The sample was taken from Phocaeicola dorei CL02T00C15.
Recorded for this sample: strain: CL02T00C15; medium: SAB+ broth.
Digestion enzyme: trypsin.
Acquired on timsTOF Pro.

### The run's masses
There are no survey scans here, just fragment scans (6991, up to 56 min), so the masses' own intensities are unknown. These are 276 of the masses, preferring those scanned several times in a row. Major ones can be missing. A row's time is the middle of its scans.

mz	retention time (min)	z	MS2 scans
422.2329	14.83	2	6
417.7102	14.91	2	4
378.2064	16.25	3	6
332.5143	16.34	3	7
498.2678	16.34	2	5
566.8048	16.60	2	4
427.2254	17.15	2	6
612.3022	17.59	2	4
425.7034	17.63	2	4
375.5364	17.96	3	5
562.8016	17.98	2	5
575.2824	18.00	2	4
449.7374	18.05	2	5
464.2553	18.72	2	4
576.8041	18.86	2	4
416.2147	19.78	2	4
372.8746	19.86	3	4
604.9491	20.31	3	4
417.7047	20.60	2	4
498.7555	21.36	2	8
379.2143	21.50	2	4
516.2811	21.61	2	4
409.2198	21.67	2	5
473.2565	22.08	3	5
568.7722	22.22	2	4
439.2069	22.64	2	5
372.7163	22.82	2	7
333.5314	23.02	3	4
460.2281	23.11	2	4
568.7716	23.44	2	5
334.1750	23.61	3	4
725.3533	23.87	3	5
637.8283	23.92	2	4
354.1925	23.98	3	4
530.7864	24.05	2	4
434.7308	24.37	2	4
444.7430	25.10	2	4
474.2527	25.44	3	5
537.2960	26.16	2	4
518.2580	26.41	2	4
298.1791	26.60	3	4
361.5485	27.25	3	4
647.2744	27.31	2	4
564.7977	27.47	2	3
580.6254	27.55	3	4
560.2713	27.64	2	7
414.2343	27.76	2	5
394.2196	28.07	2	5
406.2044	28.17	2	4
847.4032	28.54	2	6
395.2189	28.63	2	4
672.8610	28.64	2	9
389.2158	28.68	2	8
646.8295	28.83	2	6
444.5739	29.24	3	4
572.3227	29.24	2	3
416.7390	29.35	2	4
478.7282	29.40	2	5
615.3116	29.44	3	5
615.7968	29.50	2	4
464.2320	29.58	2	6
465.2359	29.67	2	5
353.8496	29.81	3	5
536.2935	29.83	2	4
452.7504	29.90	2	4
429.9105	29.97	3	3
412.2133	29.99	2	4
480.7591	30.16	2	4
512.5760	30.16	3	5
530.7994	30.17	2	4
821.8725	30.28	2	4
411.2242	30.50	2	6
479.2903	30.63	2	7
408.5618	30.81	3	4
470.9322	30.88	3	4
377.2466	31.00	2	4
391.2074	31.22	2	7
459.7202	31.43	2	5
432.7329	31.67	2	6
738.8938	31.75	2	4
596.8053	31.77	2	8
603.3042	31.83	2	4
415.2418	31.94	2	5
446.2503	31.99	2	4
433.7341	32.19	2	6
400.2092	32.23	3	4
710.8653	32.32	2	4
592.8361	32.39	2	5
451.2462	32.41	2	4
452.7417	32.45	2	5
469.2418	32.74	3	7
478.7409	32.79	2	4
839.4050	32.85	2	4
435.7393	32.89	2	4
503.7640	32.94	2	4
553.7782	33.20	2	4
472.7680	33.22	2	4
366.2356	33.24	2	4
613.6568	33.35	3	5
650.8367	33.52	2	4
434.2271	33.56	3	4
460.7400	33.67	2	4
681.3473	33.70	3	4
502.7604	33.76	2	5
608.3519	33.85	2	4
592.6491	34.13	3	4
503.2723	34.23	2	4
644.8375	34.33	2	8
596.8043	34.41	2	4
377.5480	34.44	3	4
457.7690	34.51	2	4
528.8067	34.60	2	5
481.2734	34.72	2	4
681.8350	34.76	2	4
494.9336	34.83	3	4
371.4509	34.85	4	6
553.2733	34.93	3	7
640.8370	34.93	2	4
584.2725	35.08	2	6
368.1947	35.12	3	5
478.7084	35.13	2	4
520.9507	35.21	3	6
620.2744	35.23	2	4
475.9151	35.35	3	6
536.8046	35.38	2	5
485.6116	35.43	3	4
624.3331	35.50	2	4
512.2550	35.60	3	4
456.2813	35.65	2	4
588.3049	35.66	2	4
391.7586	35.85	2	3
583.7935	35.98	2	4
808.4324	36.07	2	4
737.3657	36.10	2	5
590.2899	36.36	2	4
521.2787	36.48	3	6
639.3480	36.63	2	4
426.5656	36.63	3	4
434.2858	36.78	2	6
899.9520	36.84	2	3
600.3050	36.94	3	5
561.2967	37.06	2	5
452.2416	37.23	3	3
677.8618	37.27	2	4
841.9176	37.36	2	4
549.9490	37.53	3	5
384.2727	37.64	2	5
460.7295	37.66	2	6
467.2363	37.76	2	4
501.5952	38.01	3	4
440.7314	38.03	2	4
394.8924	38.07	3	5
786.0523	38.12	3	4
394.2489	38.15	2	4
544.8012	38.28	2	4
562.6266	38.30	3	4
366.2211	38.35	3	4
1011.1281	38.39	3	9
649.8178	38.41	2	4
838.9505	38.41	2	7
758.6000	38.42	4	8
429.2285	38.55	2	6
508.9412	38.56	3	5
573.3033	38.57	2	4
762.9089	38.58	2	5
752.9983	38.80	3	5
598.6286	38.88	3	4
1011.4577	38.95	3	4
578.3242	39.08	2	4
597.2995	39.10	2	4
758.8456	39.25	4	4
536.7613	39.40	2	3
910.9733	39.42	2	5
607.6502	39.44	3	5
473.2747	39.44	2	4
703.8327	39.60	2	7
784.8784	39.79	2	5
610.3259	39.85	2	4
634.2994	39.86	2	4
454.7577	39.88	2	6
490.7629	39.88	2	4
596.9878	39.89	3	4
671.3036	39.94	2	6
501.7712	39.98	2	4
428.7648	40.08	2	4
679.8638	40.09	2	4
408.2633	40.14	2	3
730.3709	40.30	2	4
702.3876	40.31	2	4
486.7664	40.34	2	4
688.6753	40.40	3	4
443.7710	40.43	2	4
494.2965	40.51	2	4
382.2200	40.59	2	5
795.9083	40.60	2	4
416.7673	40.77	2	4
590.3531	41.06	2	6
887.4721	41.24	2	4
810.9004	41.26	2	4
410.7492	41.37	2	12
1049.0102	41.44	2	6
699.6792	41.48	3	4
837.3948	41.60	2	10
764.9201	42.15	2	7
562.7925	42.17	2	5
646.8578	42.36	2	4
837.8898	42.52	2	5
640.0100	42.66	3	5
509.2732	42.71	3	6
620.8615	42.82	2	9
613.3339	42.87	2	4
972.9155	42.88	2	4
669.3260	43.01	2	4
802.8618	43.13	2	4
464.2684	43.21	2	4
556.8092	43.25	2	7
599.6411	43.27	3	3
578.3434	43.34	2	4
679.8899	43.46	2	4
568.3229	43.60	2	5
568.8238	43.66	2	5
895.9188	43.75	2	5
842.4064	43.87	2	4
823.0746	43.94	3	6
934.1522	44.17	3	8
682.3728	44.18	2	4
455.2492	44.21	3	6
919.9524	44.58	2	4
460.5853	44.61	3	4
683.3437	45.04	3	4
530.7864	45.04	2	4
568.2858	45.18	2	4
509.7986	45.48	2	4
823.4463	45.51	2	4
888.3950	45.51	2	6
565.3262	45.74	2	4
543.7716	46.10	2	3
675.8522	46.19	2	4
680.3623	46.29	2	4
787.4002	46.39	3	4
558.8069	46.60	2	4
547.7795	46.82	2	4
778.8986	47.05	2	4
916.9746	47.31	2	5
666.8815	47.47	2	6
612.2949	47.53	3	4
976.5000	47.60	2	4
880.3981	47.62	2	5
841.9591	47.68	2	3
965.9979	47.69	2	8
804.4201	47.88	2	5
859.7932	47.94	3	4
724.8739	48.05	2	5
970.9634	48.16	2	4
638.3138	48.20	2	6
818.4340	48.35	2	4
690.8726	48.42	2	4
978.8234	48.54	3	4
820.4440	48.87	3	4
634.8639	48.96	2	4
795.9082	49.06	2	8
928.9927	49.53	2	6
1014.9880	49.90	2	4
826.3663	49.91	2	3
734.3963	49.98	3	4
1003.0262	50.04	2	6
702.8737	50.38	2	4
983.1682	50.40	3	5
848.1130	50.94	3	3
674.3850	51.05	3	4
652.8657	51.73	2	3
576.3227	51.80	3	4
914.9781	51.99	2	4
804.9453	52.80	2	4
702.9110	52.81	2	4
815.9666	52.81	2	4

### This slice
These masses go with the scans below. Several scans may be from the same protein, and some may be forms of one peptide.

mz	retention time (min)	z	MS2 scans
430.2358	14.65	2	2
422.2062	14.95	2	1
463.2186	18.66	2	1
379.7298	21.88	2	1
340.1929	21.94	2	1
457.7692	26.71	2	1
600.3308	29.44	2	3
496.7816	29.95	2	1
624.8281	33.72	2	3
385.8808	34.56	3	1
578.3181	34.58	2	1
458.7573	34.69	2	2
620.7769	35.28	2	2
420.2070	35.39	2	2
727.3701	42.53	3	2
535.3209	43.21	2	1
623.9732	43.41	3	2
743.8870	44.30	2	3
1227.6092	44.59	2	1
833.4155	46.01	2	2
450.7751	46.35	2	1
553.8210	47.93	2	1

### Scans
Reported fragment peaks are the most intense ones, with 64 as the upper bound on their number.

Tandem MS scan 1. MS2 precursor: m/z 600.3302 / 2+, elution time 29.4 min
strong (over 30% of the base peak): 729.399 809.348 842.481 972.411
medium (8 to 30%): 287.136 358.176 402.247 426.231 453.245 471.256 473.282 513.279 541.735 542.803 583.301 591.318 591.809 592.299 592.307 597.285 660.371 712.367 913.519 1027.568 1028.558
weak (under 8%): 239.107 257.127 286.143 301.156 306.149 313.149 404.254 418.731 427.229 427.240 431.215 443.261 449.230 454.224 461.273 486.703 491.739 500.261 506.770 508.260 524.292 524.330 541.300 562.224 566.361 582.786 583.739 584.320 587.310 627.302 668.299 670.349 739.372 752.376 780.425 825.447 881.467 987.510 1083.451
Assigned peaks: y4 (402.247), y5 (473.282), y7 (729.399), y8 (842.481), y9 (913.519), y10 (1027.568), b3 (287.136), b4 (358.176), b5 (471.256), y6-NH3 (584.320), y7-NH3 (712.367), y8-NH3 (825.447), y11-NH3++ (541.300), b5-H2O (453.245), b5-NH3 (454.224), a5 (443.261), parent-H2O++ (591.318), parent-NH3++ (591.809), QQ internal (257.127), NALQ internal (427.229)
ID: TANALQQAGGIR
Confidence: 0.99
From: Uncharacterized protein (FSA04_10440, A0A5C6L5R5)

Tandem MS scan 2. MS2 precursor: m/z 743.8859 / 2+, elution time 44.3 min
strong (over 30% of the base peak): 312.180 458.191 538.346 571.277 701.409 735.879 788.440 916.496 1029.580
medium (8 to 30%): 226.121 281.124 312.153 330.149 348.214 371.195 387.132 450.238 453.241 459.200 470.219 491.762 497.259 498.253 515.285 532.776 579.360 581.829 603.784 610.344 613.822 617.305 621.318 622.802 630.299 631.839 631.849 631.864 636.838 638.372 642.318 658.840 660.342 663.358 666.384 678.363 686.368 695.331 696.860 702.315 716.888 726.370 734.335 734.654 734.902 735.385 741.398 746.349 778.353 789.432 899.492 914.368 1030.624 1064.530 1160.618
Assigned peaks: y2 (312.180), y4 (538.346), y5 (701.409), y6 (788.440), y7 (916.496), y8 (1029.580), y10++ (636.838), y11++ (686.368), b4 (458.191), b5 (571.277), y7-NH3++ (450.238), parent-NH3++ (735.385), ELQ internal (371.195)
ID: DVNELQSYLIHR
Confidence: 0.99
From: beta-N-acetylhexosaminidase (FSA04_06635, A0A5C6L8R9)

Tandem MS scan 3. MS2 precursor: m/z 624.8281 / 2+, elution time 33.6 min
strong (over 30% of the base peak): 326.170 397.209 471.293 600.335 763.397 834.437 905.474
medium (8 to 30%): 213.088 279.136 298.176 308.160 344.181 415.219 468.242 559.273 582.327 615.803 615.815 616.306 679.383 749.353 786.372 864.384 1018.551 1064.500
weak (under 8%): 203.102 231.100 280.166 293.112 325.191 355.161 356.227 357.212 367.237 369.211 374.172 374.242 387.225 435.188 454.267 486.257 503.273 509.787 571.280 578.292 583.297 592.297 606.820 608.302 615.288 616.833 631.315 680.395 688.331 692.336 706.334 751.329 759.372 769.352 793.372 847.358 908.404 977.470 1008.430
Assigned peaks: y3 (374.242), y4 (471.293), y5 (600.335), y6 (763.397), y7 (834.437), y8 (905.474), y9 (1018.551), y9++ (509.787), b2 (231.100), b3 (344.181), b4 (415.219), b5 (486.257), y3-H2O (356.227), y3-NH3 (357.212), y4-NH3 (454.267), y5-H2O (582.327), b2-H2O (213.088), b3-H2O (326.170), b4-H2O (397.209), b5-H2O (468.242), b6-H2O (631.315), a2 (203.102), a4 (387.225), parent-H2O++ (615.815), parent-NH3++ (616.306), YE internal (293.112), EPQ internal (355.161), AAYE internal (435.188)
ID: ETIAAYEPQVK
Confidence: 0.99
From: Glucose-6-phosphate isomerase (pgi, A0AA37KKW3)

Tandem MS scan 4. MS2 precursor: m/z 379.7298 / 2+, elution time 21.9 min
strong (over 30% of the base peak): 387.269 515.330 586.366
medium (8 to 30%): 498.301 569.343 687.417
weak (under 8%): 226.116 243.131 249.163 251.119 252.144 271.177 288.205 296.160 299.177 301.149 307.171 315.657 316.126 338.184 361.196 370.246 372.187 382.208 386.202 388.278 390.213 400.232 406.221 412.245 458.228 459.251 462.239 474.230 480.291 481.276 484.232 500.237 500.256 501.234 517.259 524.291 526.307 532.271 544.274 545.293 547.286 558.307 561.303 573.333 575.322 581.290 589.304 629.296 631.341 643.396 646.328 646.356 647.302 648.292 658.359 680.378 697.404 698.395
Assigned peaks: y2 (288.205), y3 (387.269), y4 (515.330), y5 (586.366), y6 (687.417), b4 (372.187), y2-NH3 (271.177), y3-NH3 (370.246), y4-NH3 (498.301), y5-NH3 (569.343), b3-H2O (226.116), TAQ internal (301.149)
ID: ATAQVLR
Confidence: 0.99
From: Glucose-6-phosphate isomerase (pgi, A0AA37KKW3)

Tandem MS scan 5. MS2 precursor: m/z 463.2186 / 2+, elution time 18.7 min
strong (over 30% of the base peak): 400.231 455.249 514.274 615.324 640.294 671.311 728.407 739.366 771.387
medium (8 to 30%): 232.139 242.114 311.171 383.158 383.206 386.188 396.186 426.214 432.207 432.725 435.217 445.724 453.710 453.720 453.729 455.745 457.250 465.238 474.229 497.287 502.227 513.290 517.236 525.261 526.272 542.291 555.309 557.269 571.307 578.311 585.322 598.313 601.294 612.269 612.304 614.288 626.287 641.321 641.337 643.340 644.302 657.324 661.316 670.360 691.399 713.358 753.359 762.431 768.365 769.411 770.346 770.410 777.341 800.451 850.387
Assigned peaks: y4 (525.261), y5 (640.294), y6 (739.366), y7-H2O (850.387), b4-H2O (383.158)
ID: GEVDYSQK
Confidence: 0.90
From: Phenylalanine--tRNA ligase beta subunit (pheT, A0AAE4LQN9)

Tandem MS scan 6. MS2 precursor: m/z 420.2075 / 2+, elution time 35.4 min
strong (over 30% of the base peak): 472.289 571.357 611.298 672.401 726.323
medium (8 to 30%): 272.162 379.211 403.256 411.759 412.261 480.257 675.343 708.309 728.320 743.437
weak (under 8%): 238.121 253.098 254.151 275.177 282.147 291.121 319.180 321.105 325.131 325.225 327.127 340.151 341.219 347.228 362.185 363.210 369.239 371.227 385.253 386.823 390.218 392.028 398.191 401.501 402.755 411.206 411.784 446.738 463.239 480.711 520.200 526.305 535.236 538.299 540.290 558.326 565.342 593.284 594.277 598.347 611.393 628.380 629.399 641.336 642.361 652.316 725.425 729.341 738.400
Assigned peaks: y3 (379.211), y4 (480.257), y5 (611.298), y6 (726.323), y3-NH3 (362.185), y4-NH3 (463.239), y5-H2O (593.284), y5-NH3 (594.277), y6-H2O (708.309), parent-H2O++ (411.206)
ID: IDMTGFR
Confidence: 0.99
From: Peptidoglycan DD-metalloendopeptidase family protein (FSA04_13915, A0A5C6L188)

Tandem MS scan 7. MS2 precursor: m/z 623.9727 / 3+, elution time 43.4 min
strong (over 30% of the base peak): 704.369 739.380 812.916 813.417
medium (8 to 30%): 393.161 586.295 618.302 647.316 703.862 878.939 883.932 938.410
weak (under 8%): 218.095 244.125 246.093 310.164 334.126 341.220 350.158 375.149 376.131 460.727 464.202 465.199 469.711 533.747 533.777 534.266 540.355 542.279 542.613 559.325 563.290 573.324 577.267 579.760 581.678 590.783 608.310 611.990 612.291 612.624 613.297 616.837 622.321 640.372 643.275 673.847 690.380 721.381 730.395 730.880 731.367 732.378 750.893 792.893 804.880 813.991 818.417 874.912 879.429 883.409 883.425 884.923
Assigned peaks: y8 (938.410), y8++ (469.711), y9++ (533.747), y10++ (590.783), y11++ (647.316), y12++ (703.862), y13++ (739.380), y14++ (812.916), y14+++ (542.279), b2 (246.093), b3 (393.161), b4 (464.202), y13-NH3++ (730.880), b3-H2O (375.149), b3-NH3 (376.131), a2 (218.095), parent-NH3+++ (618.302), LLN internal (341.220), y14+++ isotope (542.613), y12++ isotope (704.369), y14++ isotope (813.417)
ID: NMFALLNKPGYEEESK
Confidence: 0.90
From: Glucose-6-phosphate isomerase (pgi, A0AA37KKW3)

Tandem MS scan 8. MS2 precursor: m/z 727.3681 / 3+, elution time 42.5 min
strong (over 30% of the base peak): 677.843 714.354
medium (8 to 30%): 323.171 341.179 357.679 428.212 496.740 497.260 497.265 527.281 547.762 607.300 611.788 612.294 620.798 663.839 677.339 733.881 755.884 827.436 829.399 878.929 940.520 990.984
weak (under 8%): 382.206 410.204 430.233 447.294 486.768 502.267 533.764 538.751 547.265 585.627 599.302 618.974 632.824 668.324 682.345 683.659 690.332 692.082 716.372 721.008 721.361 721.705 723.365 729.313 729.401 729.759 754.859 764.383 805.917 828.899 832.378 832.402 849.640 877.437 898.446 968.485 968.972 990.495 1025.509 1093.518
Assigned peaks: y5 (502.267), y7 (714.354), y7++ (357.679), y8 (827.436), y9 (940.520), y18++ (990.495), b9++ (496.740), b10 (1093.518), b10++ (547.265), b11++ (620.798), b12++ (677.339), b13++ (733.881), b5-H2O (497.265), b10-NH3++ (538.751), b11-H2O++ (611.788), b12-H2O++ (668.324), parent-H2O+++ (721.361), parent-NH3+++ (721.705), b12++ isotope (677.843)
ID: VTADKEGYQTFIIPDNVGGR
Confidence: 0.90
From: Glucose-6-phosphate isomerase (pgi, A0AA37KKW3)

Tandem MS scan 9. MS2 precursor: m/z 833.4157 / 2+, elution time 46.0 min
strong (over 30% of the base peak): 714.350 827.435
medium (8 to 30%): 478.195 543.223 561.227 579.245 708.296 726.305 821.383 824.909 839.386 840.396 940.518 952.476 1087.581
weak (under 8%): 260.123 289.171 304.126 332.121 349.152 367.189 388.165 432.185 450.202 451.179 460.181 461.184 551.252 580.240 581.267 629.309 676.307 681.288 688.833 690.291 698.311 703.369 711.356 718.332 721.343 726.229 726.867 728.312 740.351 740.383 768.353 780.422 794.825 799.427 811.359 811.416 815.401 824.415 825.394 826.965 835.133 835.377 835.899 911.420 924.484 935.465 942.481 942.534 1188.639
Relative to scan 8, the neutral mass is about 514.27 Da lighter. Recurring here: scan 8's y7, y8 and y9. Shifted by that mass: scan 8's b10 to 579.245 (b5 here).
Assigned peaks: y7 (714.350), y8 (827.435), y9 (940.518), y10 (1087.581), y11 (1188.639), y13++ (740.383), b4 (478.195), b5 (579.245), b6 (726.305), b7 (839.386), b8 (952.476), b3-H2O (332.121), b4-H2O (460.181), b5-H2O (561.227), b6-H2O (708.296), b7-H2O (821.383), b8-NH3 (935.465), a6 (698.311), a8 (924.484), parent-H2O++ (824.415), parent-NH3++ (824.909), GYQ internal (349.152)
ID: EGYQTFIIPDNVGGR
Confidence: 0.90
From: Glucose-6-phosphate isomerase (pgi, A0AA37KKW3)

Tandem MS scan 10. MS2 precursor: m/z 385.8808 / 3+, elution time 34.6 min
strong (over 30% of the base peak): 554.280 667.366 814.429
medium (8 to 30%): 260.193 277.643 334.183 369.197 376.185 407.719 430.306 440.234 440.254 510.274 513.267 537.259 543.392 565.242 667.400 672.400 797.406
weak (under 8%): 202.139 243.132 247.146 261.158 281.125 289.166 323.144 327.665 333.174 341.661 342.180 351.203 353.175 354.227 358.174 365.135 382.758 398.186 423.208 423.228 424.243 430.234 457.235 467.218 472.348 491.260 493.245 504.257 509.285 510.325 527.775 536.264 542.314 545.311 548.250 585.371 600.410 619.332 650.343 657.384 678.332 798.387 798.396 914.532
Assigned peaks: y3 (369.197), y4 (440.234), y5 (554.280), y5++ (277.643), y6 (667.366), y6++ (334.183), y7 (814.429), y7++ (407.719), b2 (243.132), b9++ (491.260), y4-NH3 (423.208), y5-NH3 (537.259), y6-NH3 (650.343), y7-NH3 (797.406), y9-NH3++ (513.267), FL internal (261.158), NAH internal (323.144), EVF-H2O internal (358.174), EVF internal (376.185)
ID: IEVFLNAHGR
Confidence: 0.99
From: beta-N-acetylhexosaminidase (FSA04_06635, A0A5C6L8R9)

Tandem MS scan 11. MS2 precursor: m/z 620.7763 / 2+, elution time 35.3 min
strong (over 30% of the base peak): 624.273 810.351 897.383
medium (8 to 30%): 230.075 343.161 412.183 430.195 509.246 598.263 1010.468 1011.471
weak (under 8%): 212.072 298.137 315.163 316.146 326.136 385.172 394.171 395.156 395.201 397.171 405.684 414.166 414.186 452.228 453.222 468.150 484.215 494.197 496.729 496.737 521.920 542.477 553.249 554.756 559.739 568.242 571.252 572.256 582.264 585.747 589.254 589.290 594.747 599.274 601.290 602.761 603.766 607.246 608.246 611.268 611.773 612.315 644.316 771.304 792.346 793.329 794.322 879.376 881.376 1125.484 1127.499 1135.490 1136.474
Assigned peaks: no assignments
ID: no reliable match

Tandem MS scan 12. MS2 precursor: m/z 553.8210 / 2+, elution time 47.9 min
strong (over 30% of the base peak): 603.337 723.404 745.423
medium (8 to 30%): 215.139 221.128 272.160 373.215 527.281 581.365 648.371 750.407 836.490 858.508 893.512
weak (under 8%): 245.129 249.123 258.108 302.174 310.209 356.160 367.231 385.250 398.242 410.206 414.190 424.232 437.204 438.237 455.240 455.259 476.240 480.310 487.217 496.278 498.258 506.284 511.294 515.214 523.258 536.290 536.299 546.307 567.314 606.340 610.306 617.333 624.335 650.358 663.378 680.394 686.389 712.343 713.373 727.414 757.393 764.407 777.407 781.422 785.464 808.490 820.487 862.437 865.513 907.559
Assigned peaks: y4 (438.237), y6 (648.371), y7 (745.423), y7++ (373.215), y8 (858.508), b2 (249.123), y7-H2O (727.414), a2 (221.128)
ID: TFIPPISGFK
Confidence: 0.90
From: DUF3467 domain-containing protein (CE91St7_08000, A0A076J1A5)

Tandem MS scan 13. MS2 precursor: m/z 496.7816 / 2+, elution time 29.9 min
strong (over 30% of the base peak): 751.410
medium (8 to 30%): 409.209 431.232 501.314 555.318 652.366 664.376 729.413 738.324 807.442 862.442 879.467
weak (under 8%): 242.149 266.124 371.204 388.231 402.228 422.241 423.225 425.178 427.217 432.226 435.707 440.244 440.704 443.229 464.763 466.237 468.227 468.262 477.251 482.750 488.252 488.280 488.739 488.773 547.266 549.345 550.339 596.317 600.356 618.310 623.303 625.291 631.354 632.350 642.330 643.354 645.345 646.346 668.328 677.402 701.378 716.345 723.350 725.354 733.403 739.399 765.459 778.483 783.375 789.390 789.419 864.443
Assigned peaks: y3 (388.231), y4 (501.314), y5 (664.376), y6 (751.410), y7 (879.467), y7++ (440.244), b2 (242.149), y3-NH3 (371.204), y6-H2O (733.403), y7-NH3 (862.442), y7-H2O++ (431.232)
ID: LQSYIVNR
Confidence: 0.99
From: beta-N-acetylhexosaminidase (F2Y61_03740, A0A5M5ZZX5)

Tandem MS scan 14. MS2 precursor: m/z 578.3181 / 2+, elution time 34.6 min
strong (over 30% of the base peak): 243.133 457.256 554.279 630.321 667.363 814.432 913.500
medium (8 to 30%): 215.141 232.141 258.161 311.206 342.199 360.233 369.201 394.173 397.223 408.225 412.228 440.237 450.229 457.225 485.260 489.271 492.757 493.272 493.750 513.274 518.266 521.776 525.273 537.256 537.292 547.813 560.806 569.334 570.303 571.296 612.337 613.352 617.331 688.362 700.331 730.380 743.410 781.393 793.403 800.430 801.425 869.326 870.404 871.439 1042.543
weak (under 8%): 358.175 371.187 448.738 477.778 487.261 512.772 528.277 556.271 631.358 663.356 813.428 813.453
Same neutral mass as scan 10, in a different charge state and at about the same time. Shared peaks include scan 10's b2, y3, y4, y5, y6 and y7.
Assigned peaks: y2 (232.141), y3 (369.201), y4 (440.237), y5 (554.279), y6 (667.363), y7 (814.432), y8 (913.500), y8++ (457.256), y9 (1042.543), y9++ (521.776), b2 (243.133), b3 (342.199), b4 (489.271), y5-NH3 (537.256), y8-NH3++ (448.738), y9-H2O++ (512.772), a2 (215.141)
ID: IEVFLNAHGR
Confidence: 0.99
From: beta-N-acetylhexosaminidase (FSA04_06635, A0A5C6L8R9)

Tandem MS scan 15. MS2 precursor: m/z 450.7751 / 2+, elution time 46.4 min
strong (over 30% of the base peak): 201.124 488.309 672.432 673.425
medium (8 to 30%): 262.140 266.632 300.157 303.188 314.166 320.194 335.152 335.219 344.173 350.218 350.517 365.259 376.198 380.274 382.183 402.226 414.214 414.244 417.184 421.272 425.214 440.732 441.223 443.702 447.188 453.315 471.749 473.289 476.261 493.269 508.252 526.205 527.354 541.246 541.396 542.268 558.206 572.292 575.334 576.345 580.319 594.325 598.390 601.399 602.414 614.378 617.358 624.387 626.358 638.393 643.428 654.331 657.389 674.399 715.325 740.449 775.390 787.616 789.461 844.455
Assigned peaks: y2 (262.140), y4 (488.309), y5 (601.399), y6 (672.432), b3 (300.157), a2 (201.124)
ID: DLALLIDK
Confidence: 0.95
From: Phenylalanine--tRNA ligase beta subunit (pheT, A0AAE4LQN9)

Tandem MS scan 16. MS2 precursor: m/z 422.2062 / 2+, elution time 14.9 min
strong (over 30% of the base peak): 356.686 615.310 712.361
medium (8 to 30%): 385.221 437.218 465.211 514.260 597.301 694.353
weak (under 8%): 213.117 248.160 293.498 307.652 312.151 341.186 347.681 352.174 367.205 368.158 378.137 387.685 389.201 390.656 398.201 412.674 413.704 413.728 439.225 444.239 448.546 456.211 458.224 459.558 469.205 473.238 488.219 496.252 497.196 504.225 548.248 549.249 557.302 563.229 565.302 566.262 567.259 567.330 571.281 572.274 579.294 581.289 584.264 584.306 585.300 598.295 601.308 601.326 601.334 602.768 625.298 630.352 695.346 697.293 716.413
Assigned peaks: y2 (248.160), y3 (385.221), y4 (514.260), y5 (615.310), y6 (712.361), y6++ (356.686), b6 (697.293), y3-H2O (367.205), y4-H2O (496.252), y5-H2O (597.301), y6-H2O (694.353), y6-NH3 (695.346), y6-H2O++ (347.681), TEH internal (368.158), PTEH internal (465.211), TEHT internal (469.205)
ID: MPTEHTK
Confidence: 0.99
From: Peptidoglycan DD-metalloendopeptidase family protein (FSA04_13915, A0A5C6L188)

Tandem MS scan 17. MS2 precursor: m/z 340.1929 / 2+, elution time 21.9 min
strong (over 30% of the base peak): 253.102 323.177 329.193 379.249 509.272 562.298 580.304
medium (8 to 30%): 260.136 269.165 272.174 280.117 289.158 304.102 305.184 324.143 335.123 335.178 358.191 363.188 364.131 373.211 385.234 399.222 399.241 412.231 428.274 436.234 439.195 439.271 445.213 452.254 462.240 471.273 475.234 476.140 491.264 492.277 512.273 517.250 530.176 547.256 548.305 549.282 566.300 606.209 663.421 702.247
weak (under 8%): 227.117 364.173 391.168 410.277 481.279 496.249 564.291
Assigned peaks: y3 (305.184), y4 (452.254), y5 (509.272), y6 (580.304), y5-H2O (491.264), y6-H2O (562.298)
ID: VAGFASK
Confidence: 0.95
From: Glucose-6-phosphate isomerase (pgi, A0AA37KKW3)

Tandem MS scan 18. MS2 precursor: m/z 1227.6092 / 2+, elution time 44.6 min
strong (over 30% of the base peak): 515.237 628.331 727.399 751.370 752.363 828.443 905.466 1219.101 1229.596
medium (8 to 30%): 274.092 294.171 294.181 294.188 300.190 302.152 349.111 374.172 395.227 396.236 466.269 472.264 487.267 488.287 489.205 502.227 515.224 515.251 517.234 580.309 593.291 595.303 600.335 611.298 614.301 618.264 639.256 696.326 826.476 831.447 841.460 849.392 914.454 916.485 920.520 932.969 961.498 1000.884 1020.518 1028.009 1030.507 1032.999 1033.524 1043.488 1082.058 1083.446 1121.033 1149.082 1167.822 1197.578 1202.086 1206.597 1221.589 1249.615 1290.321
Assigned peaks: y2 (294.181), y3 (395.227), y4 (466.269), y5 (580.309), y8 (905.466), y9 (1033.524), b5 (515.251), b6 (628.331), b7 (727.399), b8 (828.443), b11 (1206.597), y17-H2O++ (961.498), b6-NH3 (611.298), a6 (600.335), parent-NH3++ (1219.101)
ID: SANEIIVTSYQTNQPLDNATFK
Confidence: 0.99
From: Uncharacterized protein (FSA04_10440, A0A5C6L5R5)

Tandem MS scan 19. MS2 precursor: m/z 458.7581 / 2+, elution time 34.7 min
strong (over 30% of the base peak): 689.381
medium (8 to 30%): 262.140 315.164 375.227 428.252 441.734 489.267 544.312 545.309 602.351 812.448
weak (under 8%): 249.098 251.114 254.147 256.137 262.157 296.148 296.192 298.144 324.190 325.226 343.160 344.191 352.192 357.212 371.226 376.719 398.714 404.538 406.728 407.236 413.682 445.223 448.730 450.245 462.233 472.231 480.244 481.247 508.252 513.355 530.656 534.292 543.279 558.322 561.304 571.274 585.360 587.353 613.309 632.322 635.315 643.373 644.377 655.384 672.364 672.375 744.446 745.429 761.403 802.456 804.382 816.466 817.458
Assigned peaks: y2 (262.140), y3 (375.227), y4 (489.267), y5 (602.351), y6 (689.381), y7 (802.456), b3 (315.164), b4 (428.252), b6 (655.384), y3-H2O (357.212), y6-NH3 (672.364), b3-NH3 (298.144), parent-NH3++ (450.245), NID internal (343.160)
ID: NISLNIDK
Confidence: 0.99
From: Glucose-6-phosphate isomerase (pgi, A0AA37KKW3)

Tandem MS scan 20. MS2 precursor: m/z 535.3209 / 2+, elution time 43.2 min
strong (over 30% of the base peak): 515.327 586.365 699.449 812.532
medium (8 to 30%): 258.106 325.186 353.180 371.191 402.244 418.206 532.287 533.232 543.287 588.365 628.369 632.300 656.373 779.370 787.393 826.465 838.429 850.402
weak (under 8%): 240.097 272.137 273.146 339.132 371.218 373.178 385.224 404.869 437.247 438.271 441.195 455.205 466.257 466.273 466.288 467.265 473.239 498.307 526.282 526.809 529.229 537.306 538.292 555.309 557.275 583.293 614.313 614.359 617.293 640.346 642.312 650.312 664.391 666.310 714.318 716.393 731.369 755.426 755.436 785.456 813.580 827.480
Assigned peaks: y3 (402.244), y4 (515.327), y5 (586.365), y6 (699.449), y7 (812.532), b2 (258.106), b3 (371.191), b5 (555.309), y2-NH3 (272.137), y4-NH3 (498.307), b2-H2O (240.097), b3-H2O (353.180), b5-H2O (537.306), parent-NH3++ (526.809)
ID: EQIIALINR
Confidence: 0.99
From: UPF0597 protein FSA04_21855 (FSA04_21855, A0A5C6KTV3)

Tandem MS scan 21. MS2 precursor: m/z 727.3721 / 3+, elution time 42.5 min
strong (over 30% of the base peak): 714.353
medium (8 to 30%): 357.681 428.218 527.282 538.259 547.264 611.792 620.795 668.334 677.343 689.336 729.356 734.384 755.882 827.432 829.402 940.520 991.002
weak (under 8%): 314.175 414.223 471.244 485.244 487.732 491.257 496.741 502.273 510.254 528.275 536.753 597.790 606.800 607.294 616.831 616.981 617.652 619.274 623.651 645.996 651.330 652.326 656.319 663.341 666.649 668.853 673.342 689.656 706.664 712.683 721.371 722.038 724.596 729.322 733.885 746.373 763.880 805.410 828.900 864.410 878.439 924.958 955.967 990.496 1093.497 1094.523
The same precursor as scan 8 and at about the same time. Recurring here: that scan's b12++, b13++, y5, y7, y7++, y8, y9 and y18++.
Assigned peaks: y5 (502.273), y7 (714.353), y7++ (357.681), y8 (827.432), y8++ (414.223), y9 (940.520), y18++ (990.496), b8 (864.410), b9++ (496.741), b10++ (547.264), b11++ (620.795), b12++ (677.343), b13++ (733.885), y5-NH3 (485.244), b9-H2O++ (487.732), b10-H2O++ (538.259), b11-H2O++ (611.792), b12-H2O++ (668.334), parent-H2O+++ (721.371), y18++ isotope (991.002)
ID: VTADKEGYQTFIIPDNVGGR
Confidence: 0.90
From: Glucose-6-phosphate isomerase (pgi, A0AA37KKW3)

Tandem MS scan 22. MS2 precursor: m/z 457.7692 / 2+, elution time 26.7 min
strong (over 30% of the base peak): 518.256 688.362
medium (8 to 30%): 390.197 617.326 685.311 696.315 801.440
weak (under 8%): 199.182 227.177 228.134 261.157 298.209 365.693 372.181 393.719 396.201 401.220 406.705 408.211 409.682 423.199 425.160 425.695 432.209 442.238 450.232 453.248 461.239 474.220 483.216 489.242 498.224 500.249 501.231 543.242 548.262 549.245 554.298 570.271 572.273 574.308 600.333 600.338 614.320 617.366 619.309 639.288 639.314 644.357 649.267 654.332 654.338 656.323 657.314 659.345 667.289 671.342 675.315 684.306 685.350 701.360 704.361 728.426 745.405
Assigned peaks: y2 (261.157), y3 (390.197), y5 (617.326), y6 (688.362), y7 (801.440), y7++ (401.220), b2 (227.177), b3 (298.209), y3-H2O (372.181), y6-NH3 (671.342), a2 (199.182), NL internal (228.134)
ID: LIANLENK
Confidence: 0.98
From: Phenylalanine--tRNA ligase beta subunit (pheT, A0AAE4LQN9)

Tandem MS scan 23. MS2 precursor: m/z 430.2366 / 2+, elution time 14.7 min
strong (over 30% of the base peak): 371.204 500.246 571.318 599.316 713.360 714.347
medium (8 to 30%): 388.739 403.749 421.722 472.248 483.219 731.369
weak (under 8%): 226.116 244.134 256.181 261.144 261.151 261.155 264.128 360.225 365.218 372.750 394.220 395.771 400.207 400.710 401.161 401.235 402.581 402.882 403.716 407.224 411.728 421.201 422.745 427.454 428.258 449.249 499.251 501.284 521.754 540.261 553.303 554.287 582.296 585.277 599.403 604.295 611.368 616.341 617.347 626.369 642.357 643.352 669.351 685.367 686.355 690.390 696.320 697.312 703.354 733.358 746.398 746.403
Assigned peaks: y2 (261.155), y3 (360.225), y5 (604.295), y6 (703.354), b2 (256.181), b3 (371.204), b4 (500.246), b5 (599.316), b6 (713.360), y4-NH3 (472.248), b4-NH3 (483.219), b5-NH3 (582.296), a5 (571.318), a6 (685.367), parent-NH3++ (421.722)
ID: RVDEVNK
Confidence: 0.99
From: Glucose-6-phosphate isomerase (pgi, A0AA37KKW3)

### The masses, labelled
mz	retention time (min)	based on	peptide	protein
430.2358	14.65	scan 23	RVDEVNK	pgi
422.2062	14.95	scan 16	MPTEHTK	Peptidoglycan DD-metalloendopeptidase family protein (A0A5C6L188)
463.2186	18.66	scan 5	GEVDYSQK	pheT
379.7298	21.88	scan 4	ATAQVLR	pgi
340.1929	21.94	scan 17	VAGFASK	pgi
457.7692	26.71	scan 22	LIANLENK	pheT
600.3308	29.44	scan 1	TANALQQAGGIR	Uncharacterized protein (A0A5C6L5R5)
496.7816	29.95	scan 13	LQSYIVNR	beta-N-acetylhexosaminidase (A0A5M5ZZX5)
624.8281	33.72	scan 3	ETIAAYEPQVK	pgi
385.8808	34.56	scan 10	IEVFLNAHGR	beta-N-acetylhexosaminidase (A0A5C6L8R9)
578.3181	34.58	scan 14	IEVFLNAHGR	beta-N-acetylhexosaminidase (A0A5C6L8R9)
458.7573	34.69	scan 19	NISLNIDK	pgi
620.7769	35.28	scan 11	not assigned	-
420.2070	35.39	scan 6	IDMTGFR	Peptidoglycan DD-metalloendopeptidase family protein (A0A5C6L188)
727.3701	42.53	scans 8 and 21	VTADKEGYQTFIIPDNVGGR	pgi
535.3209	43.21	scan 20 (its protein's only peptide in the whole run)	EQIIALINR	UPF0597 protein FSA04_21855 (A0A5C6KTV3) (rests on one peptide)
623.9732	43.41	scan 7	NMFALLNKPGYEEESK	pgi
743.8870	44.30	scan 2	DVNELQSYLIHR	beta-N-acetylhexosaminidase (A0A5C6L8R9)
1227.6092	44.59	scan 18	SANEIIVTSYQTNQPLDNATFK	Uncharacterized protein (A0A5C6L5R5)
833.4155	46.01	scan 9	EGYQTFIIPDNVGGR	pgi
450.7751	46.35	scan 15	DLALLIDK	pheT
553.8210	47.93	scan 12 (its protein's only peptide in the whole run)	TFIPPISGFK	DUF3467 domain-containing protein (A0A076J1A5) (rests on one peptide)

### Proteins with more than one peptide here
- Scans 1 and 18: 2 peptides of Uncharacterized protein (FSA04_10440, A0A5C6L5R5). These scans cover residues 35-46 and 168-189 of its 204 residues.
- Scans 2, 10 and 14: 2 peptides of beta-N-acetylhexosaminidase (FSA04_06635, A0A5C6L8R9). These scans cover residues 344-365 of its 684 residues.
- Scans 3, 4, 7, 8, 9, 17, 19, 21 and 23: 8 peptides of Glucose-6-phosphate isomerase (pgi, A0AA37KKW3). These scans cover residues 3-28, 64-70, 186-205, 356-362 and 426-441 of its 447 residues.
- Scans 5, 15 and 22: 3 peptides of Phenylalanine--tRNA ligase beta subunit (pheT, A0AAE4LQN9). These scans cover residues 501-508, 735-742 and 807-814 of its 820 residues.
- Scans 6 and 16: 2 peptides of Peptidoglycan DD-metalloendopeptidase family protein (FSA04_13915, A0A5C6L188). These scans cover residues 85-98 of its 296 residues.